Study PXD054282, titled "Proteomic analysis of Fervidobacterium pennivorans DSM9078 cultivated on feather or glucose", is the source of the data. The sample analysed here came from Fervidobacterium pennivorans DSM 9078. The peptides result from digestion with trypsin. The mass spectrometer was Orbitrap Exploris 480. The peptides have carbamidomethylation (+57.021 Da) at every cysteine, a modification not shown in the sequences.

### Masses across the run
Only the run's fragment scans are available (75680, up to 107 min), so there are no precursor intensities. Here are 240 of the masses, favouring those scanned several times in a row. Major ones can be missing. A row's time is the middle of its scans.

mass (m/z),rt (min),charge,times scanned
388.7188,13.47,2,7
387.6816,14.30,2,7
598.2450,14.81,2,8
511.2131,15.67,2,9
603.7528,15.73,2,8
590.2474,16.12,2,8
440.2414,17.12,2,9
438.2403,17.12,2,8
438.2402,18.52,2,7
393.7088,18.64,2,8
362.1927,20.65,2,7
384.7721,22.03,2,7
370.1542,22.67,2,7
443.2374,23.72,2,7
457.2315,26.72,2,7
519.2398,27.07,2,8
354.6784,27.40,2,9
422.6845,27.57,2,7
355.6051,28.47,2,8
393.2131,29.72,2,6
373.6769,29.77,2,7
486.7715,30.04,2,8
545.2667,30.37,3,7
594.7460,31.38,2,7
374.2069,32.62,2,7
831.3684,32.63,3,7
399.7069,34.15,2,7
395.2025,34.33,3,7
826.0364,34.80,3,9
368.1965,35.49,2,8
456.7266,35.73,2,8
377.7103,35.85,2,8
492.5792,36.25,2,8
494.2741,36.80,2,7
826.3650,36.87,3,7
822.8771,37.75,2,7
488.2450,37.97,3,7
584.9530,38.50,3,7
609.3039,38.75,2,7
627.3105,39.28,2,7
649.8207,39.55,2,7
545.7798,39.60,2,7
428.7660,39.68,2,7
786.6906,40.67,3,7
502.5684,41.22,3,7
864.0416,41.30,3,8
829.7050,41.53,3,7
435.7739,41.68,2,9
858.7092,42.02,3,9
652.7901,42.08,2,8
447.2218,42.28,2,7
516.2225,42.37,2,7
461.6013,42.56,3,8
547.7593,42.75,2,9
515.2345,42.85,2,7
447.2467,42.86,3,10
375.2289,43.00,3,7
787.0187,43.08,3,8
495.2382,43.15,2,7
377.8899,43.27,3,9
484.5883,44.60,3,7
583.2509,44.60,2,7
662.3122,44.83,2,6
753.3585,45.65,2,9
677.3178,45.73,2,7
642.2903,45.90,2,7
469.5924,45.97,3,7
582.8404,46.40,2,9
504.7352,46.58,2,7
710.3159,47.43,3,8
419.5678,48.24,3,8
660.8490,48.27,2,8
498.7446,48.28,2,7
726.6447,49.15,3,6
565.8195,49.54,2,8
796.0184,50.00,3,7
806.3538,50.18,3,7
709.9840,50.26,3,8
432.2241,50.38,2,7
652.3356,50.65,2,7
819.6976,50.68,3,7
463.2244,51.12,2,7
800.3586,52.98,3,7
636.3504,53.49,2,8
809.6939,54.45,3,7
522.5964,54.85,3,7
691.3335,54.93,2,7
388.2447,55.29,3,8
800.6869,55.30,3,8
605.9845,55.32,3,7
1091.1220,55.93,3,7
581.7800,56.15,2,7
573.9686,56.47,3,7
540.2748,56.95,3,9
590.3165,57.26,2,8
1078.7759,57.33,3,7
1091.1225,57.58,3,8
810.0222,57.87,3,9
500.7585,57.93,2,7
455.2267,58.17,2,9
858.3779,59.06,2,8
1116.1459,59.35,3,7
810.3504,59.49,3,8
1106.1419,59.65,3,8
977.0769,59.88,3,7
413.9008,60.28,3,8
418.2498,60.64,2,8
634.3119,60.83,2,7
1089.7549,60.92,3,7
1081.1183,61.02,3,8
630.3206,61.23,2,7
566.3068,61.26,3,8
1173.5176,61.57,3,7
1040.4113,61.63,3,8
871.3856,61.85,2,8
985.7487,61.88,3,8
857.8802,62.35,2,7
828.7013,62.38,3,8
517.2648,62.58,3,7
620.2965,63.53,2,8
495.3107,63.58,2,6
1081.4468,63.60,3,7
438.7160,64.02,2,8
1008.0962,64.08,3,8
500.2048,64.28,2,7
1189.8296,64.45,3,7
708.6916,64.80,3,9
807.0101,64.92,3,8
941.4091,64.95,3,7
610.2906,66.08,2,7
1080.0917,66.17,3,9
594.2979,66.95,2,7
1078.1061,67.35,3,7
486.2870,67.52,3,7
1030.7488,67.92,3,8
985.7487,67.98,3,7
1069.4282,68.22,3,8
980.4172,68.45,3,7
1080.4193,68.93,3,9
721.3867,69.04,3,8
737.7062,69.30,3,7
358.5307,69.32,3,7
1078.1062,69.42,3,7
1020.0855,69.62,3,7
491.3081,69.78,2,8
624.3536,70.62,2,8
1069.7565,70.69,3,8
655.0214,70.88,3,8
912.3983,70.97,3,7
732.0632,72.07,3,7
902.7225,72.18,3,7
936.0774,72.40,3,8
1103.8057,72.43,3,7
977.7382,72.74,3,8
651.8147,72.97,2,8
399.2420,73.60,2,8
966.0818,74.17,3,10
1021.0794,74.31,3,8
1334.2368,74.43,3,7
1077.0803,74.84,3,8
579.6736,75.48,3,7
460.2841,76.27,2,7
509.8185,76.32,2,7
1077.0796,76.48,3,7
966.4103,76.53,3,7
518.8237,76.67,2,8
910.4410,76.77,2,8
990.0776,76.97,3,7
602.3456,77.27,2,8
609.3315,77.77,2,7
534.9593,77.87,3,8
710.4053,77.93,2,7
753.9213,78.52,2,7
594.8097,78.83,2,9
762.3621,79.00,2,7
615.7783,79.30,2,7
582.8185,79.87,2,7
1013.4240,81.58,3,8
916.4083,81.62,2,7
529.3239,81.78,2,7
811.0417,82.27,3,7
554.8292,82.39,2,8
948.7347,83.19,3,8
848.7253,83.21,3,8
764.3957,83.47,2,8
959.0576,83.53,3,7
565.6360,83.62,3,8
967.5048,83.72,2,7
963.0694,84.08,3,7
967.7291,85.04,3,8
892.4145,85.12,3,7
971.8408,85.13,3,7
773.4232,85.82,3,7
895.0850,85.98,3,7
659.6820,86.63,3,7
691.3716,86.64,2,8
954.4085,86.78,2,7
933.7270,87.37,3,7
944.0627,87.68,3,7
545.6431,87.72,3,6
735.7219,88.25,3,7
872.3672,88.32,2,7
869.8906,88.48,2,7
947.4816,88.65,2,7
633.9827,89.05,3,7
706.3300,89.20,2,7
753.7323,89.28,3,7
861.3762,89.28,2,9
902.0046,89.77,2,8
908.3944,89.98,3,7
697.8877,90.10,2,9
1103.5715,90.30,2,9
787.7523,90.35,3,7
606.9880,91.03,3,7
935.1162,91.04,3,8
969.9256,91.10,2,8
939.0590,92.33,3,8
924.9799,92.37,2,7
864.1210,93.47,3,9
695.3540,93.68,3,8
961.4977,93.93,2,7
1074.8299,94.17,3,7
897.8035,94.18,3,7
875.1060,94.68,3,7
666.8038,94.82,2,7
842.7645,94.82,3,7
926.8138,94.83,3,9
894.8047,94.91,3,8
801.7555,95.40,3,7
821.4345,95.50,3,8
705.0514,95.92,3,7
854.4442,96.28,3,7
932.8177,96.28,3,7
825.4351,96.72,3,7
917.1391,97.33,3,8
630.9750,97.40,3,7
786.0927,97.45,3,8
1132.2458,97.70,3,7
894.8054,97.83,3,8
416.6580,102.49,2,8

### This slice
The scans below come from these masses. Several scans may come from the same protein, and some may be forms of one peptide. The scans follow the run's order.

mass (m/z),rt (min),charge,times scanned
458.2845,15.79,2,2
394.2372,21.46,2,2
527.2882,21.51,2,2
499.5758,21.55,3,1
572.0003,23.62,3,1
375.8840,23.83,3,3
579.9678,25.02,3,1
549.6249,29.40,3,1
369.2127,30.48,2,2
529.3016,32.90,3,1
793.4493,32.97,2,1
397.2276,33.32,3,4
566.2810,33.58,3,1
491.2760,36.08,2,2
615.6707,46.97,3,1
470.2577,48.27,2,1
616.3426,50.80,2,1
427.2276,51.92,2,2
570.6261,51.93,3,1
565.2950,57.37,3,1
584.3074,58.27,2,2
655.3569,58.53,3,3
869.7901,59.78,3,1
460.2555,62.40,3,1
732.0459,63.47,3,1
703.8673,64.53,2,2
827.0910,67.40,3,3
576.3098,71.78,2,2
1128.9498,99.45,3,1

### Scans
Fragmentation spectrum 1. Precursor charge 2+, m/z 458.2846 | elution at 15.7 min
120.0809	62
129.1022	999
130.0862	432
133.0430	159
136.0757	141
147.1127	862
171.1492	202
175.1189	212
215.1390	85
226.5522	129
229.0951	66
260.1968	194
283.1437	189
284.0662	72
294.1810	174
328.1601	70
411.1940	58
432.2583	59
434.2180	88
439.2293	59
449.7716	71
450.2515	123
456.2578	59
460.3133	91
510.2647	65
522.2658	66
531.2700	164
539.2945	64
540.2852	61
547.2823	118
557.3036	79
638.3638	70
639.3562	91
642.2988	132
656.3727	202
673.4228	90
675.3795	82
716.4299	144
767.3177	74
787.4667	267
Interpretation: KNNVTVIK
Estimated confidence: secure, 99%
Peak annotations: {"y1": 147.1127, "y2": 260.1968, "y4": 460.3133, "y6": 673.4228, "y7": 787.4667, "b4": 456.2578, "b5": 557.3036, "b6": 656.3727, "y1-H2O": 129.1022, "y1-NH3": 130.0862, "b4-NH3": 439.2293, "b5-H2O": 539.2945, "b6-H2O": 638.3638, "p-NH3 2+": 449.7716, "internal NN": 229.0951, "internal NNV": 328.1601}

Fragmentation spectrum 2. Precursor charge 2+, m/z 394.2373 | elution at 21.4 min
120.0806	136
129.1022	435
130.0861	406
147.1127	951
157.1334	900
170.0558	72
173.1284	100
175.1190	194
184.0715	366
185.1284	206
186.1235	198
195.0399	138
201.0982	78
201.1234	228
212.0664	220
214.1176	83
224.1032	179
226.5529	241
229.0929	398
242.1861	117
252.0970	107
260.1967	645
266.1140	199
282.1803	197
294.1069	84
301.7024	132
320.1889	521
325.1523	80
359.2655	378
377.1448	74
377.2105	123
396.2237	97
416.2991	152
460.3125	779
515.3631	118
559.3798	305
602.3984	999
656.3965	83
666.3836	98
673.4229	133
Compared with scan 1, this peptide measures about 128.09 Da lighter. Recurring here: scan 1's y1, y2, y4 and y6.
Interpretation: NNVTVIK
Estimated confidence: secure, 99%
Peak annotations: {"y1": 147.1127, "y2": 260.1967, "y3": 359.2655, "y4": 460.3125, "y5": 559.3798, "y6": 673.4229, "b2": 229.0929, "y1-H2O": 129.1022, "y1-NH3": 130.0861, "y2-H2O": 242.1861, "y6-NH3": 656.3965, "b2-NH3": 212.0664, "a2": 201.0982}

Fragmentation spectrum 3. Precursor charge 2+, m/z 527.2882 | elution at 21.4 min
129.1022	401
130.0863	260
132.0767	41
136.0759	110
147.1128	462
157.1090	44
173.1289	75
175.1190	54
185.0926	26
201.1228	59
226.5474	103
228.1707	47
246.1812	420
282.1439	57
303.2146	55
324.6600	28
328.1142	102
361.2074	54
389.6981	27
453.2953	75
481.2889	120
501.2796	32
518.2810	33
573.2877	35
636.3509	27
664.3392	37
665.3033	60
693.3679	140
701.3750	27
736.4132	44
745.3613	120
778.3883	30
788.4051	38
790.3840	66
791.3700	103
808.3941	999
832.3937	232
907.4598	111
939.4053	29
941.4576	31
Interpretation: RPNIPDDVK
Estimated confidence: secure, 99%
Peak annotations: {"y1": 147.1128, "y2": 246.1812, "y3": 361.2074, "y5": 573.2877, "b4": 481.2889, "b6": 693.3679, "b7": 808.3941, "b8": 907.4598, "y1-H2O": 129.1022, "y1-NH3": 130.0863, "y2-H2O": 228.1707, "b7-H2O": 790.3840, "b7-NH3": 791.3700, "a4": 453.2953, "p-H2O 2+": 518.2810, "internal PDD": 328.1142}

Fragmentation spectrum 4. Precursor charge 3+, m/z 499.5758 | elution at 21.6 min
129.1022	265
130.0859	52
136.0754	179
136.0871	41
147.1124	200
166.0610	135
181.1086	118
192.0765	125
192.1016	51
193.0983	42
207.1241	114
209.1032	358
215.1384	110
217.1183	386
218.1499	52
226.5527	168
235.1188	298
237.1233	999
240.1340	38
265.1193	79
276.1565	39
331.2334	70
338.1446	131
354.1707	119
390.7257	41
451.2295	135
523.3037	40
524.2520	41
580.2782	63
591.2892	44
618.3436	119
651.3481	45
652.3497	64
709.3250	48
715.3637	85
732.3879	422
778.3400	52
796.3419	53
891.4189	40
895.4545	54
Interpretation: AHELEESIHPHPT
Estimated confidence: secure, 99%
Peak annotations: {"y2": 217.1183, "y3": 354.1707, "b2": 209.1032, "b3": 338.1446, "b4": 451.2295, "b5": 580.2782, "b6": 709.3250, "b7": 796.3419, "b7-H2O": 778.3400, "b8-H2O": 891.4189, "a2": 181.1086}

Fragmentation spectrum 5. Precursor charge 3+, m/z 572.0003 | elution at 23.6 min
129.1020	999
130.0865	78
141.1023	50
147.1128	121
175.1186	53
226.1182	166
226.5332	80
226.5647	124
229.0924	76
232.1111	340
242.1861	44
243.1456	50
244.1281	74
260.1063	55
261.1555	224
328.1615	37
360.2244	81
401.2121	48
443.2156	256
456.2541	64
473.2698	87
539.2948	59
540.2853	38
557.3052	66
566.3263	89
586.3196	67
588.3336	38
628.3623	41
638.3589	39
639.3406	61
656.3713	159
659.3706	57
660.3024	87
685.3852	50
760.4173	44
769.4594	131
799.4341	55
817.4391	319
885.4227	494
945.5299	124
Relative to scan 1, this peptide measures about 798.42 Da heavier. Recurring here: that scan's b4, b5, b6 and y1.
Interpretation: KNNVTVIKGTAEVVNK
Estimated confidence: secure, 99%
Peak annotations: {"y1": 147.1128, "y2": 261.1555, "y3": 360.2244, "y5": 588.3336, "y6": 659.3706, "y7": 760.4173, "y8": 817.4391, "y9": 945.5299, "y9 2+": 473.2698, "b2": 243.1456, "b4": 456.2541, "b5": 557.3052, "b6": 656.3713, "b7": 769.4594, "b12 2+": 628.3623, "y1-H2O": 129.1020, "y1-NH3": 130.0865, "y2-NH3": 244.1281, "y8-H2O": 799.4341, "b2-NH3": 226.1182, "b5-H2O": 539.2948, "b5-NH3": 540.2853, "b6-H2O": 638.3589, "b6-NH3": 639.3406, "p-NH3 3+": 566.3263, "internal NN": 229.0924, "internal IK": 242.1861, "internal NNV": 328.1615}

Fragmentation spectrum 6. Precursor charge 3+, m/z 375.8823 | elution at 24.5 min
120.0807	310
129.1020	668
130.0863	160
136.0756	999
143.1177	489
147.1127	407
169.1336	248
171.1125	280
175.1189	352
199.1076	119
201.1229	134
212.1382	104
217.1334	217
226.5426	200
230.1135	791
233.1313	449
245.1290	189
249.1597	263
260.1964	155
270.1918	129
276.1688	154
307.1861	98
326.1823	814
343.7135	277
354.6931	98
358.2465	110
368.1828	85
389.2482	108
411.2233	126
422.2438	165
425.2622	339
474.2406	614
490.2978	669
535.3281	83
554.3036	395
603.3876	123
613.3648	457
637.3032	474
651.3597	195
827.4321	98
Interpretation: KGIEYLM(ox)KK
Estimated confidence: secure, 99%
Peak annotations: {"y1": 147.1127, "y3": 422.2438, "y4": 535.3281, "y6": 827.4321, "y1-H2O": 129.1020, "y1-NH3": 130.0863, "y3-CH4SO": 358.2465, "b4-NH3": 411.2233, "immonium Y": 136.0756}

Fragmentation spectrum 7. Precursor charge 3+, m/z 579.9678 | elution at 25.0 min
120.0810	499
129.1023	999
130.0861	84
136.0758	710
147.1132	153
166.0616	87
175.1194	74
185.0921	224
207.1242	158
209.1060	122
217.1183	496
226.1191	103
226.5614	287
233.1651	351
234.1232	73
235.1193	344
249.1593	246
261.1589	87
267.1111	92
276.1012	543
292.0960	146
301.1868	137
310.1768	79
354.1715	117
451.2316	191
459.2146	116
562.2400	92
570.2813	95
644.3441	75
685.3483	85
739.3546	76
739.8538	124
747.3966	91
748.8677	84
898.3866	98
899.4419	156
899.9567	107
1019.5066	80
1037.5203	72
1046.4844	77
Relative to scan 4, the neutral mass is about 241.18 Da heavier. Shared peaks include scan 4's y2 and y3. Moved by the same mass: scan 4's b7 to 1037.5203 (b9 here).
Interpretation: LKAHELEESIHPHPT
Estimated confidence: favoured, 80%
Peak annotations: {"y2": 217.1183, "y3": 354.1715, "y4": 451.2316, "y4 2+": 226.1191, "y9": 1046.4844, "y13 2+": 748.8677, "b9": 1037.5203, "b11 2+": 644.3441, "y5-H2O": 570.2813, "y8-H2O": 899.4419, "y13-H2O 2+": 739.8538, "b9-H2O": 1019.5066}

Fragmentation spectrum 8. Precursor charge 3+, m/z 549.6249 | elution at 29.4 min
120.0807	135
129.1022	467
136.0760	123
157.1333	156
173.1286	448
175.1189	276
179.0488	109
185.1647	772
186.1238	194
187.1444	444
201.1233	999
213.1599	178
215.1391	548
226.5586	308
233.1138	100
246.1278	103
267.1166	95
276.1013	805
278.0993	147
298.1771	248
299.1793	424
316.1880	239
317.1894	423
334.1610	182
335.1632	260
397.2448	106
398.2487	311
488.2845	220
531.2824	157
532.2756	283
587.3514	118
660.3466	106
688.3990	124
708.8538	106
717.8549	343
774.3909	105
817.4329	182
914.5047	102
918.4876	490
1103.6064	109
Interpretation: VIDSEGKTETVVVDR
Estimated confidence: secure, 99%
Peak annotations: {"y1": 175.1189, "y4": 488.2845, "y5": 587.3514, "y6": 688.3990, "y7": 817.4329, "y8": 918.4876, "y10": 1103.6064, "y12 2+": 660.3466, "y13 2+": 717.8549, "y14 2+": 774.3909, "b2": 213.1599, "y13-H2O 2+": 708.8538, "a2": 185.1647}

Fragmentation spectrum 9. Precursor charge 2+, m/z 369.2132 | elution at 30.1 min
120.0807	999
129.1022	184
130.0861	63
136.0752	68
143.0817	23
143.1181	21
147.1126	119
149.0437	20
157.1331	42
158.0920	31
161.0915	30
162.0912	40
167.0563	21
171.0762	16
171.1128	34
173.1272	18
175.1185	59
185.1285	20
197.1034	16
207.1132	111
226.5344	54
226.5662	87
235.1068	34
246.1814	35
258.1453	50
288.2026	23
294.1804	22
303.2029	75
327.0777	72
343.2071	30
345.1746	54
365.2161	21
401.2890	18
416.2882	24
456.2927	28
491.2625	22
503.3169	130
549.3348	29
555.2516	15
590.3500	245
Interpretation: FSSLGVK
Estimated confidence: secure, 99%
Peak annotations: {"y1": 147.1126, "y2": 246.1814, "y3": 303.2029, "y4": 416.2882, "y5": 503.3169, "y6": 590.3500, "b2": 235.1068, "y1-H2O": 129.1022, "y1-NH3": 130.0861, "a2": 207.1132, "internal LG-CO": 143.1181, "internal LG": 171.1128, "internal SLG": 258.1453, "internal SSLG": 345.1746, "immonium F": 120.0807}

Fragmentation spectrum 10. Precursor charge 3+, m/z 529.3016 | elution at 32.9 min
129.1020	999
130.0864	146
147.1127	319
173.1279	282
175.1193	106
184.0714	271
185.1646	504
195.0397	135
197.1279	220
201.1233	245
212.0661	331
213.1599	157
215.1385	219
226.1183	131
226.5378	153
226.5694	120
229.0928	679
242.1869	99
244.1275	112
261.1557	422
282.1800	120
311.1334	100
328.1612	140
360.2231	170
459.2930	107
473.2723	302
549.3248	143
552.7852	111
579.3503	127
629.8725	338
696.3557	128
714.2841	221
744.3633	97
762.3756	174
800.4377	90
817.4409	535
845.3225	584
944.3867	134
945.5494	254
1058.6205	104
Compared with scan 5, this peptide measures about 128.10 Da lighter. Shared peaks include that scan's y1, y2, y3, y8 and y9 2+. Moved by the same mass: that scan's b4 to 328.1612 (b3 here).
Interpretation: NNVTVIKGTAEVVNK
Estimated confidence: secure, 99%
Peak annotations: {"y1": 147.1127, "y2": 261.1557, "y3": 360.2231, "y4": 459.2930, "y8": 817.4409, "y9 2+": 473.2723, "y10": 1058.6205, "y11 2+": 579.3503, "y12 2+": 629.8725, "b2": 229.0928, "b3": 328.1612, "y1-H2O": 129.1020, "y1-NH3": 130.0864, "y2-NH3": 244.1275, "b2-NH3": 212.0661, "b3-NH3": 311.1334, "internal VT-CO": 173.1279, "internal VI-CO": 185.1646, "internal VT": 201.1233, "internal VI": 213.1599, "internal IK": 242.1869}

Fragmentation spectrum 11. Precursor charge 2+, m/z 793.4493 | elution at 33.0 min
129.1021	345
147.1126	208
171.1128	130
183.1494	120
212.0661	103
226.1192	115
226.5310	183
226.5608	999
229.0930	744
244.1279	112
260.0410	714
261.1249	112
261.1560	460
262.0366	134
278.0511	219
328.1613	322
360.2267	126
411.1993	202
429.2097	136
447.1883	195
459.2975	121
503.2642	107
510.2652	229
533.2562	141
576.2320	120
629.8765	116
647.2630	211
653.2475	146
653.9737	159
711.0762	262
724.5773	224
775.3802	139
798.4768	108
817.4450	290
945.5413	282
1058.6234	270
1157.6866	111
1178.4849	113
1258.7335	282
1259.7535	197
The same neutral mass as scan 10, at another charge and at about the same time. The peaks in common include scan 10's b3, y1, y2, y3, y4, y8, y10 and y12 2+.
Interpretation: NNVTVIKGTAEVVNK
Estimated confidence: secure, 99%
Peak annotations: {"y1": 147.1126, "y2": 261.1560, "y3": 360.2267, "y4": 459.2975, "y8": 817.4450, "y9": 945.5413, "y10": 1058.6234, "y11": 1157.6866, "y12": 1258.7335, "y12 2+": 629.8765, "b2": 229.0930, "b3": 328.1613, "b4": 429.2097, "y1-H2O": 129.1021, "y2-NH3": 244.1279, "b2-NH3": 212.0661, "b4-H2O": 411.1993, "b5-H2O": 510.2652}

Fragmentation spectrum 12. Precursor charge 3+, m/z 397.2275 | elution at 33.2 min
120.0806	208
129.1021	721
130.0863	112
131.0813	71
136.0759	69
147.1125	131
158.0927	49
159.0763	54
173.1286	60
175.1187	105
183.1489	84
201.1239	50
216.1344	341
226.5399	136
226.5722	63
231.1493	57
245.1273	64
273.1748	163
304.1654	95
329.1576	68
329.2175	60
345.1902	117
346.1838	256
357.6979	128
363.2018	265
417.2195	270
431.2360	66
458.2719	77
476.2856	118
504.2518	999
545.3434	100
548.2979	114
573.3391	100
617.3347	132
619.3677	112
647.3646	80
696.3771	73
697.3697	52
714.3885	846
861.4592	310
Interpretation: ISKFPLSANGR
Estimated confidence: secure, 99%
Peak annotations: {"y1": 175.1187, "y3": 346.1838, "y4": 417.2195, "y5": 504.2518, "y6": 617.3347, "y7": 714.3885, "y7 2+": 357.6979, "y8": 861.4592, "y8 2+": 431.2360, "b2": 201.1239, "b3": 329.2175, "b4": 476.2856, "b5": 573.3391, "y1-NH3": 158.0927, "y3-NH3": 329.1576, "y7-H2O": 696.3771, "b4-H2O": 458.2719, "a2": 173.1286, "a5": 545.3434, "internal SA-CO": 131.0813, "internal SA": 159.0763, "internal SK": 216.1344, "internal FP": 245.1273, "internal SKF-H2O": 345.1902, "internal SKF": 363.2018, "immonium F": 120.0806}

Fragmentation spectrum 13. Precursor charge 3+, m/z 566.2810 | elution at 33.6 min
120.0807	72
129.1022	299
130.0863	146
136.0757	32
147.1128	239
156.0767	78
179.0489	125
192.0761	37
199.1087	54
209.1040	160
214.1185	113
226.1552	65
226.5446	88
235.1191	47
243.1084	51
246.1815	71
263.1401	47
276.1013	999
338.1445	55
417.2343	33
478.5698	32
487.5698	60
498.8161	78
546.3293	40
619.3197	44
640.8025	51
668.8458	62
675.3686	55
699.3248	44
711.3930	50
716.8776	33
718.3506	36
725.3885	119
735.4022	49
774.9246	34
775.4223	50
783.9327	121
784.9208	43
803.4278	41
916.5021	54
Relative to scan 4, this peptide measures about 200.12 Da heavier. The peaks in common include scan 4's b2 and b3. Shifted by that mass: that scan's y2 to 417.2343 (y4 here).
Interpretation: AHELEESIHPHPTLS
Estimated confidence: uncertain, 60%
Peak annotations: {"y4": 417.2343, "b2": 209.1040, "b3": 338.1445, "b11 2+": 640.8025}

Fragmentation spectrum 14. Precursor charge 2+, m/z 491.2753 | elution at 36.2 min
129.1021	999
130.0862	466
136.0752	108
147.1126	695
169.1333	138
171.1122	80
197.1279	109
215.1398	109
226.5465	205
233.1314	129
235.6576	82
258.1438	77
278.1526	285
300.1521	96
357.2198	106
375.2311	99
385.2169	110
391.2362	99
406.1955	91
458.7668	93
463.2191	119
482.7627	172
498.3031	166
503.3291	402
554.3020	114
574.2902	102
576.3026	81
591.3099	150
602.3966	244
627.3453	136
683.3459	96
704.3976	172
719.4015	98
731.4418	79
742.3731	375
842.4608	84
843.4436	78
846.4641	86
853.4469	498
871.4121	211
Against scan 6, this peptide measures about 144.09 Da lighter. Recurring here: scan 6's y1. Shifted by that mass: scan 6's y3 to 278.1526 (y2 here), y4 to 391.2362 (y3 here), y6 to 683.3459 (y5 here).
Interpretation: KGIEYLMK
Estimated confidence: secure, 99%
Peak annotations: {"y1": 147.1126, "y2": 278.1526, "y3": 391.2362, "y4": 554.3020, "y5": 683.3459, "y7": 853.4469, "b5": 591.3099, "b6": 704.3976, "y1-H2O": 129.1021, "y1-NH3": 130.0862, "b5-NH3": 574.2902, "p-NH3 2+": 482.7627, "internal GIE": 300.1521, "internal IEY": 406.1955, "internal GIEY": 463.2191, "immonium Y": 136.0752}
Probably mixed in: VRELEDEVSRLK (3+, m/z 491.61): b3 385.2169, b4 498.3031, y4 503.3291, y5 602.3966, b5 627.3453, y6 731.4418, b6 742.3731, y7 846.4641, b7 871.4121

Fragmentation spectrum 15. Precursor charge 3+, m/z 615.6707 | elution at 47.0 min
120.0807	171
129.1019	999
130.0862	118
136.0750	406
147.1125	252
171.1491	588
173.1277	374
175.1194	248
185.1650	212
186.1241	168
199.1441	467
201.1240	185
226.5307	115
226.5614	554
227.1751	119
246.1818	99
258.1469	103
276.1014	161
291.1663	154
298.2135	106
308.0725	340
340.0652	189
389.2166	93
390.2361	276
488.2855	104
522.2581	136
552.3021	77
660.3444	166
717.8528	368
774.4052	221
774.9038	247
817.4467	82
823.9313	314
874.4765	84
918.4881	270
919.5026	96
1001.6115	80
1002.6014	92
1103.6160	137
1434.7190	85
Against scan 8, the neutral mass is about 198.14 Da heavier. Shared peaks include scan 8's y1, y4, y7, y8, y10, y12 2+, y13 2+ and y14 2+.
Interpretation: VVVIDSEGKTETVVVDR
Estimated confidence: secure, 99%
Peak annotations: {"y1": 175.1194, "y3": 389.2166, "y4": 488.2855, "y7": 817.4467, "y8": 918.4881, "y10": 1103.6160, "y10 2+": 552.3021, "y12 2+": 660.3444, "y13": 1434.7190, "y13 2+": 717.8528, "y14 2+": 774.4052, "y15 2+": 823.9313, "b2": 199.1441, "b3": 298.2135, "a2": 171.1491, "y14 2+ isotope": 774.9038}

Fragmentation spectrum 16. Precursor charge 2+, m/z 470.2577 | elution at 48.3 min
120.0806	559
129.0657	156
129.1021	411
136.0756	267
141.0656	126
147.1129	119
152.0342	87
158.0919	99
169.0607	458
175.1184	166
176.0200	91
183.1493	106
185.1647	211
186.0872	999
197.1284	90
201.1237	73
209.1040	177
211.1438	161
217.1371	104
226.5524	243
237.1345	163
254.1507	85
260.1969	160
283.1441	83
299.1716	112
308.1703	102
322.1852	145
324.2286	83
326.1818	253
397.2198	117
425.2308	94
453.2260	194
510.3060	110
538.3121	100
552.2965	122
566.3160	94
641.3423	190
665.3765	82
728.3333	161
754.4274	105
Interpretation: GQIMLAHVA
Estimated confidence: secure, 99%
Peak annotations: {"y3": 326.1818, "y4": 397.2198, "y5": 510.3060, "y6": 641.3423, "y7": 754.4274, "b2": 186.0872, "b3": 299.1716, "y3-H2O": 308.1703, "b2-NH3": 169.0607, "a2": 158.0919, "internal LAH": 322.1852, "internal MLAH": 453.2260}

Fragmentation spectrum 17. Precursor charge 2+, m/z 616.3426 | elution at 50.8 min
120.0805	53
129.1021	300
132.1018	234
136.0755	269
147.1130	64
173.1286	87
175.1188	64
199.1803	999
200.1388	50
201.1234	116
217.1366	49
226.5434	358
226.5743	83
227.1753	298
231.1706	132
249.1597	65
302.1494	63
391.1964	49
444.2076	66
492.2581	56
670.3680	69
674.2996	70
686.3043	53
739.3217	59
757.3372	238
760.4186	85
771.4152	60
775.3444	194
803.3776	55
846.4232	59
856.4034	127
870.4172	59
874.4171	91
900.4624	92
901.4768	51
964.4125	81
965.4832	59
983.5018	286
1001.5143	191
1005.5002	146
Interpretation: IIADKETETVL
Estimated confidence: secure, 99%
Peak annotations: {"y1": 132.1018, "y2": 231.1706, "y9": 1005.5002, "b2": 227.1753, "b6": 670.3680, "b7": 771.4152, "b8": 900.4624, "b9": 1001.5143, "b9-H2O": 983.5018, "b9-H2O 2+": 492.2581, "a2": 199.1803, "internal TV-CO": 173.1286, "internal TV": 201.1234, "internal ADKE": 444.2076}

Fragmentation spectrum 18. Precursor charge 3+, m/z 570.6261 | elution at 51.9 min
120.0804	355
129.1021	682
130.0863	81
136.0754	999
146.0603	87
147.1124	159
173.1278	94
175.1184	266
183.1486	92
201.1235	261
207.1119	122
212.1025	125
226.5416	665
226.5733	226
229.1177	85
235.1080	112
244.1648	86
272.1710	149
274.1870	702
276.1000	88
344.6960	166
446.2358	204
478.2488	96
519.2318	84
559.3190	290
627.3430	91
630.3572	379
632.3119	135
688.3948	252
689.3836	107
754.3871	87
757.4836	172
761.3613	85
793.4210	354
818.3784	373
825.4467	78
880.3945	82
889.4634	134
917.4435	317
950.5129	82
Interpretation: M(ox)RTNIEGVYAIGDVR
Estimated confidence: secure, 99%
Peak annotations: {"y1": 175.1184, "y2": 274.1870, "y4": 446.2358, "y5": 559.3190, "y6": 630.3572, "y7": 793.4210, "b4": 519.2318, "b5": 632.3119, "b6": 761.3613, "b7": 818.3784, "b8": 917.4435, "b7-CH4SO": 754.3871, "internal YA-CO": 207.1119, "internal YA": 235.1080, "immonium Y": 136.0754}

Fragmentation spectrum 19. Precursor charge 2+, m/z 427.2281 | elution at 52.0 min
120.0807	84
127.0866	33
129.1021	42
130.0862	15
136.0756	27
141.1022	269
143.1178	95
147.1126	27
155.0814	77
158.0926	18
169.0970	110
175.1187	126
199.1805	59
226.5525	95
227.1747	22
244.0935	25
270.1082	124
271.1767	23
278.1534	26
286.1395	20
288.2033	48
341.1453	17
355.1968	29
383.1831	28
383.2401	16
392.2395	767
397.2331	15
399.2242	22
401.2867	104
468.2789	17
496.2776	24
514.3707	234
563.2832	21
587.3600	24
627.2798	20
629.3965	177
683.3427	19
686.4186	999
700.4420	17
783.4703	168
Interpretation: GIEYLMK
Estimated confidence: uncertain, 50%
Peak annotations: {"y1": 147.1126, "y2": 278.1534, "y5": 683.3427, "y1-H2O": 129.1021, "y1-NH3": 130.0862, "a2": 143.1178, "immonium Y": 136.0756}

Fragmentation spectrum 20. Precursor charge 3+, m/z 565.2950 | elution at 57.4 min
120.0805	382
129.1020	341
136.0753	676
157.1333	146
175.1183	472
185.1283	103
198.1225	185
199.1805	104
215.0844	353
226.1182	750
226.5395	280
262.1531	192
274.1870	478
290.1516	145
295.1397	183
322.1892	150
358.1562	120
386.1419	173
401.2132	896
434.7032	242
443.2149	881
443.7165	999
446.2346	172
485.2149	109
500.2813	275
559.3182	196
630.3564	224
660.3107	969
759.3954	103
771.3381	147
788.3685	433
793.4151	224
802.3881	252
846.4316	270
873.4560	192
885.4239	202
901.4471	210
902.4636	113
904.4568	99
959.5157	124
Relative to scan 18, this peptide measures about 15.99 Da lighter. Shared peaks include that scan's y1, y2, y4, y5, y6 and y7. Shifted by that mass: scan 18's b7 to 802.3881, b8 to 901.4471.
Interpretation: MRTNIEGVYAIGDVR
Estimated confidence: secure, 99%
Peak annotations: {"y1": 175.1183, "y2": 274.1870, "y4": 446.2346, "y5": 559.3182, "y6": 630.3564, "y7": 793.4151, "b7": 802.3881, "b8": 901.4471, "a8": 873.4560, "immonium Y": 136.0753}

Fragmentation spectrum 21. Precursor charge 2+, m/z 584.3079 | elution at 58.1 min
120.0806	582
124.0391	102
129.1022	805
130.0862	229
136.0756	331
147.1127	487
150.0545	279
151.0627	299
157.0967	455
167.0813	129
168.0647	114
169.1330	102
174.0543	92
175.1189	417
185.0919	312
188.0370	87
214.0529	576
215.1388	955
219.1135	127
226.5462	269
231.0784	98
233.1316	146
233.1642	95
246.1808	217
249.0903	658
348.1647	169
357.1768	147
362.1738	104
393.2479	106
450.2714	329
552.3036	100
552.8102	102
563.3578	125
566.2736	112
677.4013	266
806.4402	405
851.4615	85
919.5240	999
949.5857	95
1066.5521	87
Interpretation: TM(ox)LENIGFVK
Estimated confidence: secure, 99%
Peak annotations: {"y1": 147.1127, "y2": 246.1808, "y3": 393.2479, "y4": 450.2714, "y5": 563.3578, "y6": 677.4013, "y7": 806.4402, "y8": 919.5240, "y9": 1066.5521, "b2": 249.0903, "b3": 362.1738, "y1-H2O": 129.1022, "y1-NH3": 130.0862, "b2-CH4SO": 185.0919, "b2-H2O": 231.0784, "internal LEN": 357.1768, "immonium F": 120.0806}

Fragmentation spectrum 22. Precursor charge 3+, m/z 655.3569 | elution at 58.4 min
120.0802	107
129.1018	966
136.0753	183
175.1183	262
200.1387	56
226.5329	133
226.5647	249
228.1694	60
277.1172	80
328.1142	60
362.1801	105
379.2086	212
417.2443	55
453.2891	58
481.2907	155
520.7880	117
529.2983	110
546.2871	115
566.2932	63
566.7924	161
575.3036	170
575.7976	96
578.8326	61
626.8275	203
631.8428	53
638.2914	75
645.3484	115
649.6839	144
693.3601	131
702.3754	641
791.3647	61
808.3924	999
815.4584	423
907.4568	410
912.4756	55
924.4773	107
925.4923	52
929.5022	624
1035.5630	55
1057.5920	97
Compared with scan 3, this peptide measures about 910.49 Da heavier. The peaks in common include that scan's b4, b6, b7 and b8. Moved by the same mass: scan 3's y1 to 1057.5920 (y9 here).
Interpretation: RPNIPDDVKNLGVEIER
Estimated confidence: secure, 99%
Peak annotations: {"y1": 175.1183, "y3": 417.2443, "y4": 546.2871, "y5": 645.3484, "y6": 702.3754, "y7": 815.4584, "y8": 929.5022, "y9": 1057.5920, "y9 2+": 529.2983, "y10 2+": 578.8326, "b4": 481.2907, "b6": 693.3601, "b7": 808.3924, "b8": 907.4568, "b9": 1035.5630, "b10 2+": 575.3036, "b11 2+": 631.8428, "y8-NH3": 912.4756, "y9-NH3 2+": 520.7880, "b7-NH3": 791.3647, "b10-H2O 2+": 566.2932, "b10-NH3 2+": 566.7924, "a4": 453.2891, "p-NH3 3+": 649.6839, "internal VK": 228.1694, "internal PDD": 328.1142}

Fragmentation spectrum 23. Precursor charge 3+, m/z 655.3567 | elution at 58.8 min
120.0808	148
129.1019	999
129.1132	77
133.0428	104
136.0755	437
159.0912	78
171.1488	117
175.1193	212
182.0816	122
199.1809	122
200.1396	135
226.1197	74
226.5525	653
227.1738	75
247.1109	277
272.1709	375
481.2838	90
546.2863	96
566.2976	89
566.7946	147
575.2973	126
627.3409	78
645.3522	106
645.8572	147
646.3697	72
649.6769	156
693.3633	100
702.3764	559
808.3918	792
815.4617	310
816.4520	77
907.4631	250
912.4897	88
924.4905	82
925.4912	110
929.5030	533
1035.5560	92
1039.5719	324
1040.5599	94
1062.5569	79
Same precursor as scan 22 and at about the same time. The peaks in common include that scan's b9, b10 2+, y1, y4, y5, y6, y7 and y8.
Interpretation: RPNIPDDVKNLGVEIER
Estimated confidence: secure, 99%
Peak annotations: {"y1": 175.1193, "y4": 546.2863, "y5": 645.3522, "y6": 702.3764, "y7": 815.4617, "y8": 929.5030, "b4": 481.2838, "b6": 693.3633, "b7": 808.3918, "b8": 907.4631, "b9": 1035.5560, "b10 2+": 575.2973, "y5-H2O": 627.3409, "y8-NH3": 912.4897, "y9-H2O": 1039.5719, "y9-NH3": 1040.5599, "b10-H2O 2+": 566.2976, "b10-NH3 2+": 566.7946, "a1": 129.1132, "p-NH3 3+": 649.6769}

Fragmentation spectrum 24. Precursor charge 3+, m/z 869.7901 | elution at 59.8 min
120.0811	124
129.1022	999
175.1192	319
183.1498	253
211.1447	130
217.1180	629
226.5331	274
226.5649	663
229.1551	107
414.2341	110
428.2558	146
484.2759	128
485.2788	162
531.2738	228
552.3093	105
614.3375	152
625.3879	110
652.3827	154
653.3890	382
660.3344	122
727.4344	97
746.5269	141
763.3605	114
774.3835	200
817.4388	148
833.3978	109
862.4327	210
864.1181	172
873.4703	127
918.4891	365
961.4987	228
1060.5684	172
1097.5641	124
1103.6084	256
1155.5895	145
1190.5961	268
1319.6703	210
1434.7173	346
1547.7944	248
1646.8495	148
Compared with scan 15, this peptide measures about 762.36 Da heavier. Recurring here: scan 15's y1, y7, y8, y10, y10 2+, y12 2+ and y13. Moved by the same mass: that scan's b2 to 961.4987 (b9 here), b3 to 1060.5684 (b10 here).
Interpretation: KVADGYEVVVIDSEGKTETVVVDR
Estimated confidence: secure, 99%
Peak annotations: {"y1": 175.1192, "y7": 817.4388, "y8": 918.4891, "y10": 1103.6084, "y10 2+": 552.3093, "y12": 1319.6703, "y12 2+": 660.3344, "y13": 1434.7173, "y14": 1547.7944, "y15": 1646.8495, "y16 2+": 873.4703, "y20 2+": 1097.5641, "y22 2+": 1190.5961, "b4": 414.2341, "b7": 763.3605, "b8": 862.4327, "b9": 961.4987, "b10": 1060.5684, "b2-NH3": 211.1447, "p-NH3 3+": 864.1181}

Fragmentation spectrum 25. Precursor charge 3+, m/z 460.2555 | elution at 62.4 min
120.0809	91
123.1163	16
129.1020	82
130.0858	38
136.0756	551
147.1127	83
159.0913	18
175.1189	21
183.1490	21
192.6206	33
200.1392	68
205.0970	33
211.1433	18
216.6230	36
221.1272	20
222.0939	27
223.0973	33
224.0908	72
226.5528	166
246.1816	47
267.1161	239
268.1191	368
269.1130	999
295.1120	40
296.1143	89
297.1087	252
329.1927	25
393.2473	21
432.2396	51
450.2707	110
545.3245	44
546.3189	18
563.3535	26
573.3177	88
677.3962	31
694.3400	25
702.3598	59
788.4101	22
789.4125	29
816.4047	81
Compared with scan 21, this peptide measures about 211.14 Da heavier. Shared peaks include that scan's y1, y2, y3, y4, y5 and y6. Shifted by that mass: scan 21's b3 to 573.3177 (b5 here).
Interpretation: ARTMLENIGFVK
Estimated confidence: secure, 99%
Peak annotations: {"y1": 147.1127, "y2": 246.1816, "y3": 393.2473, "y4": 450.2707, "y5": 563.3535, "y6": 677.3962, "b3": 329.1927, "b5": 573.3177, "b6": 702.3598, "b7": 816.4047, "y1-H2O": 129.1020, "y1-NH3": 130.0858, "y7-NH3": 789.4125, "a5": 545.3245, "a7": 788.4101, "immonium F": 120.0809}

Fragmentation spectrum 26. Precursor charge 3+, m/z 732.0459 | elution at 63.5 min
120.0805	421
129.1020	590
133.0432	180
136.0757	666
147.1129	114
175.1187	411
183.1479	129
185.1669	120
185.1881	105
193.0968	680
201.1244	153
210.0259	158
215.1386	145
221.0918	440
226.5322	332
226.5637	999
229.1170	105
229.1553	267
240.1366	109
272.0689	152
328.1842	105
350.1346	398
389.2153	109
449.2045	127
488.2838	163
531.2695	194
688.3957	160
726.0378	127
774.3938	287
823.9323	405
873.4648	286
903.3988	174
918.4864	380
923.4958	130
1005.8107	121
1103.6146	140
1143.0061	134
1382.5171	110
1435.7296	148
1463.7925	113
Against scan 15, the neutral mass is about 349.13 Da heavier. Shared peaks include scan 15's y1, y3, y4, y8, y10, y14 2+ and y15 2+.
Interpretation: GYEVVVIDSEGKTETVVVDR
Estimated confidence: secure, 99%
Peak annotations: {"y1": 175.1187, "y3": 389.2153, "y4": 488.2838, "y6": 688.3957, "y8": 918.4864, "y10": 1103.6146, "y14 2+": 774.3938, "y15 2+": 823.9323, "y16 2+": 873.4648, "b2": 221.0918, "b3": 350.1346, "b4": 449.2045, "a2": 193.0968, "p-H2O 3+": 726.0378, "internal TV": 201.1244, "internal EV": 229.1170, "internal EVV": 328.1842, "immonium Y": 136.0757}

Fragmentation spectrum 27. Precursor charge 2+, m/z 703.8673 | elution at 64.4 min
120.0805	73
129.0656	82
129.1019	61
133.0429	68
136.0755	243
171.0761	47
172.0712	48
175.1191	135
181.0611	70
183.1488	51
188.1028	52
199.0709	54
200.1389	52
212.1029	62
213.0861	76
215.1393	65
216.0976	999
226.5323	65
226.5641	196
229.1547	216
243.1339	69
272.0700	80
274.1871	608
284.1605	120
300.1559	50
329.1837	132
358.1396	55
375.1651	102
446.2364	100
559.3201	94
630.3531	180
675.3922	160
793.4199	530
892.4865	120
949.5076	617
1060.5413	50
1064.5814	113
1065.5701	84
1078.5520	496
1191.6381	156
Against scan 20, this peptide measures about 287.14 Da lighter. Shared peaks include scan 20's y1, y2, y4, y5, y6 and y7.
Interpretation: TNIEGVYAIGDVR
Estimated confidence: secure, 99%
Peak annotations: {"y1": 175.1191, "y2": 274.1871, "y4": 446.2364, "y5": 559.3201, "y6": 630.3531, "y7": 793.4199, "y8": 892.4865, "y9": 949.5076, "y10": 1078.5520, "y11": 1191.6381, "b2": 216.0976, "b3": 329.1837, "y10-H2O": 1060.5413, "b2-NH3": 199.0709, "a2": 188.1028, "internal IE-CO": 215.1393, "internal IE": 243.1339, "internal IEG": 300.1559, "immonium Y": 136.0755}

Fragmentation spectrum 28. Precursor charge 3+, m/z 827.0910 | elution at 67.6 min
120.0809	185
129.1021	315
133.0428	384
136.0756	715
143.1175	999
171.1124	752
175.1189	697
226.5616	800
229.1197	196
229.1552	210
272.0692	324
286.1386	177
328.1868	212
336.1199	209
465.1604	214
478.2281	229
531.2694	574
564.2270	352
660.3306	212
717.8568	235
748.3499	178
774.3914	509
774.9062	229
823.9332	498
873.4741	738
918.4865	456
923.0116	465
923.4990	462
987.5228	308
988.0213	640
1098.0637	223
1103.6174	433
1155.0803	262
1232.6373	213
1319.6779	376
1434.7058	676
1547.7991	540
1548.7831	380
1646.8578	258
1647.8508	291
Compared with scan 24, the neutral mass is about 128.10 Da lighter. Recurring here: scan 24's y1, y8, y10, y12, y13, y14, y15 and y16 2+. Moved by the same mass: that scan's b4 to 286.1386 (b3 here).
Interpretation: VADGYEVVVIDSEGKTETVVVDR
Estimated confidence: secure, 99%
Peak annotations: {"y1": 175.1189, "y8": 918.4865, "y10": 1103.6174, "y11": 1232.6373, "y12": 1319.6779, "y13": 1434.7058, "y13 2+": 717.8568, "y14": 1547.7991, "y14 2+": 774.3914, "y15": 1646.8578, "y15 2+": 823.9332, "y16 2+": 873.4741, "y17 2+": 923.0116, "y18 2+": 987.5228, "y21 2+": 1155.0803, "b2": 171.1124, "b3": 286.1386, "a2": 143.1175, "internal EV": 229.1197, "internal EVV": 328.1868, "internal DGY": 336.1199, "internal DGYE": 465.1604, "immonium Y": 136.0756, "y18 2+ isotope": 988.0213, "y15 isotope": 1647.8508}

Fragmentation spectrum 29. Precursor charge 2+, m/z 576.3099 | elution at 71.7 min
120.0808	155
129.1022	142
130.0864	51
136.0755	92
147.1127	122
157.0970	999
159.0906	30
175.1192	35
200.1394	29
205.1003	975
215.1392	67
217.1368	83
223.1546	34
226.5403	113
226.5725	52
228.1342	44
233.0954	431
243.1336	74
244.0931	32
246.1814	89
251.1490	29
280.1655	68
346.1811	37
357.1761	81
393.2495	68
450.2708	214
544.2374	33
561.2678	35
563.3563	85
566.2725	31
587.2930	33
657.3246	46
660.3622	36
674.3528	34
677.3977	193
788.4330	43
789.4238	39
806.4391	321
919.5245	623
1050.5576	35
Compared with scan 21, the neutral mass is about 16.00 Da lighter. The peaks in common include scan 21's y1, y2, y3, y4, y5, y6, y7 and y8. Moved by the same mass: scan 21's b2 to 233.0954, b3 to 346.1811, y9 to 1050.5576.
Interpretation: TMLENIGFVK
Estimated confidence: secure, 99%
Peak annotations: {"y1": 147.1127, "y2": 246.1814, "y3": 393.2495, "y4": 450.2708, "y5": 563.3563, "y6": 677.3977, "y7": 806.4391, "y8": 919.5245, "y9": 1050.5576, "b2": 233.0954, "b3": 346.1811, "y1-H2O": 129.1022, "y1-NH3": 130.0864, "y7-H2O": 788.4330, "a2": 205.1003, "internal NI-CO": 200.1394, "internal LE-CO": 215.1392, "internal NI": 228.1342, "internal LE": 243.1336, "internal EN": 244.0931, "internal LEN": 357.1761, "immonium F": 120.0808}

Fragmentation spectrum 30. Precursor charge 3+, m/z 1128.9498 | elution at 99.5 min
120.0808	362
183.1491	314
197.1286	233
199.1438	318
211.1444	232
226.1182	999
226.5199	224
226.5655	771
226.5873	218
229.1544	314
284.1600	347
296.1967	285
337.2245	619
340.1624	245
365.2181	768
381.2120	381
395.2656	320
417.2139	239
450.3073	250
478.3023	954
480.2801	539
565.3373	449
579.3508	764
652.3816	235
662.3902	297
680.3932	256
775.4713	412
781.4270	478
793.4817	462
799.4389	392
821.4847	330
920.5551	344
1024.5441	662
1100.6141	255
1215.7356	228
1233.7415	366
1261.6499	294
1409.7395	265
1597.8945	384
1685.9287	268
Interpretation: IIADKETETVLGMSIVSPVATELIMEGVIAVR
Estimated confidence: uncertain, 60%
Peak annotations: {"y15": 1597.8945, "y15 2+": 799.4389}

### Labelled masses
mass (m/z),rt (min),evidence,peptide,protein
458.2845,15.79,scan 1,KNNVTVIK,Dihydrolipoyl dehydrogenase (H9UBP8)
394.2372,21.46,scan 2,NNVTVIK,Dihydrolipoyl dehydrogenase (H9UBP8)
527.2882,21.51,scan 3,RPNIPDDVK,Dihydrolipoyl dehydrogenase (H9UBP8)
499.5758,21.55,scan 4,AHELEESIHPHPT,Dihydrolipoyl dehydrogenase (H9UBP8)
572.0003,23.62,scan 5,KNNVTVIKGTAEVVNK,Dihydrolipoyl dehydrogenase (H9UBP8)
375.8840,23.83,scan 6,KGIEYLM(ox)KK,Dihydrolipoyl dehydrogenase (H9UBP8)
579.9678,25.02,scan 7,LKAHELEESIHPHPT (uncertain),"Dihydrolipoyl dehydrogenase (H9UBP8), if the peptide is right"
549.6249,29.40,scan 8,VIDSEGKTETVVVDR,Dihydrolipoyl dehydrogenase (H9UBP8)
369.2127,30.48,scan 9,FSSLGVK,Dihydrolipoyl dehydrogenase (H9UBP8)
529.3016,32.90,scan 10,NNVTVIKGTAEVVNK,Dihydrolipoyl dehydrogenase (H9UBP8)
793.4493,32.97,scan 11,NNVTVIKGTAEVVNK,Dihydrolipoyl dehydrogenase (H9UBP8)
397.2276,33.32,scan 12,ISKFPLSANGR,Dihydrolipoyl dehydrogenase (H9UBP8)
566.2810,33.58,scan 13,AHELEESIHPHPTLS (uncertain),"Dihydrolipoyl dehydrogenase (H9UBP8), if the peptide is right"
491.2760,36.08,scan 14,KGIEYLMK,Dihydrolipoyl dehydrogenase (H9UBP8)
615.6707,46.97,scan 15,VVVIDSEGKTETVVVDR,Dihydrolipoyl dehydrogenase (H9UBP8)
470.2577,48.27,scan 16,GQIMLAHVA,Dihydrolipoyl dehydrogenase (H9UBP8)
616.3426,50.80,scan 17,IIADKETETVL,Dihydrolipoyl dehydrogenase (H9UBP8)
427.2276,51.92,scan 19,GIEYLMK (only a guess),"Dihydrolipoyl dehydrogenase (H9UBP8), if the peptide is right"
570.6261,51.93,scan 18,M(ox)RTNIEGVYAIGDVR,Dihydrolipoyl dehydrogenase (H9UBP8)
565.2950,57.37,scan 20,MRTNIEGVYAIGDVR,Dihydrolipoyl dehydrogenase (H9UBP8)
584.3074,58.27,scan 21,TM(ox)LENIGFVK,Dihydrolipoyl dehydrogenase (H9UBP8)
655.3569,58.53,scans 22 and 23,RPNIPDDVKNLGVEIER,Dihydrolipoyl dehydrogenase (H9UBP8)
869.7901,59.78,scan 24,KVADGYEVVVIDSEGKTETVVVDR,Dihydrolipoyl dehydrogenase (H9UBP8)
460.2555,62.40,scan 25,ARTMLENIGFVK,Dihydrolipoyl dehydrogenase (H9UBP8)
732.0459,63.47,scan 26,GYEVVVIDSEGKTETVVVDR,Dihydrolipoyl dehydrogenase (H9UBP8)
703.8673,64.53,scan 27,TNIEGVYAIGDVR,Dihydrolipoyl dehydrogenase (H9UBP8)
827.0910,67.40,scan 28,VADGYEVVVIDSEGKTETVVVDR,Dihydrolipoyl dehydrogenase (H9UBP8)
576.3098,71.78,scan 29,TMLENIGFVK,Dihydrolipoyl dehydrogenase (H9UBP8)
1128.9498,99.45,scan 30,IIADKETETVLGMSIVSPVATELIMEGVIAVR (uncertain),"Dihydrolipoyl dehydrogenase (H9UBP8), if the peptide is right"

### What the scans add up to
- Scans 1, 2, 3, 4, 5, 6, 8, 9, 10, 11, 12, 14, 15, 16, 17, 18, 20, 21, 22, 23, 24, 25, 26, 27, 28 and 29: 22 peptides of Dihydrolipoyl dehydrogenase (Ferpe_0825, H9UBP8). These scans cover residues 95-118, 187-193, 237-260, 268-284, 292-315, 365-398 and 424-436 of its 455 residues. Scans 7, 13, 19 and 30 may belong here too.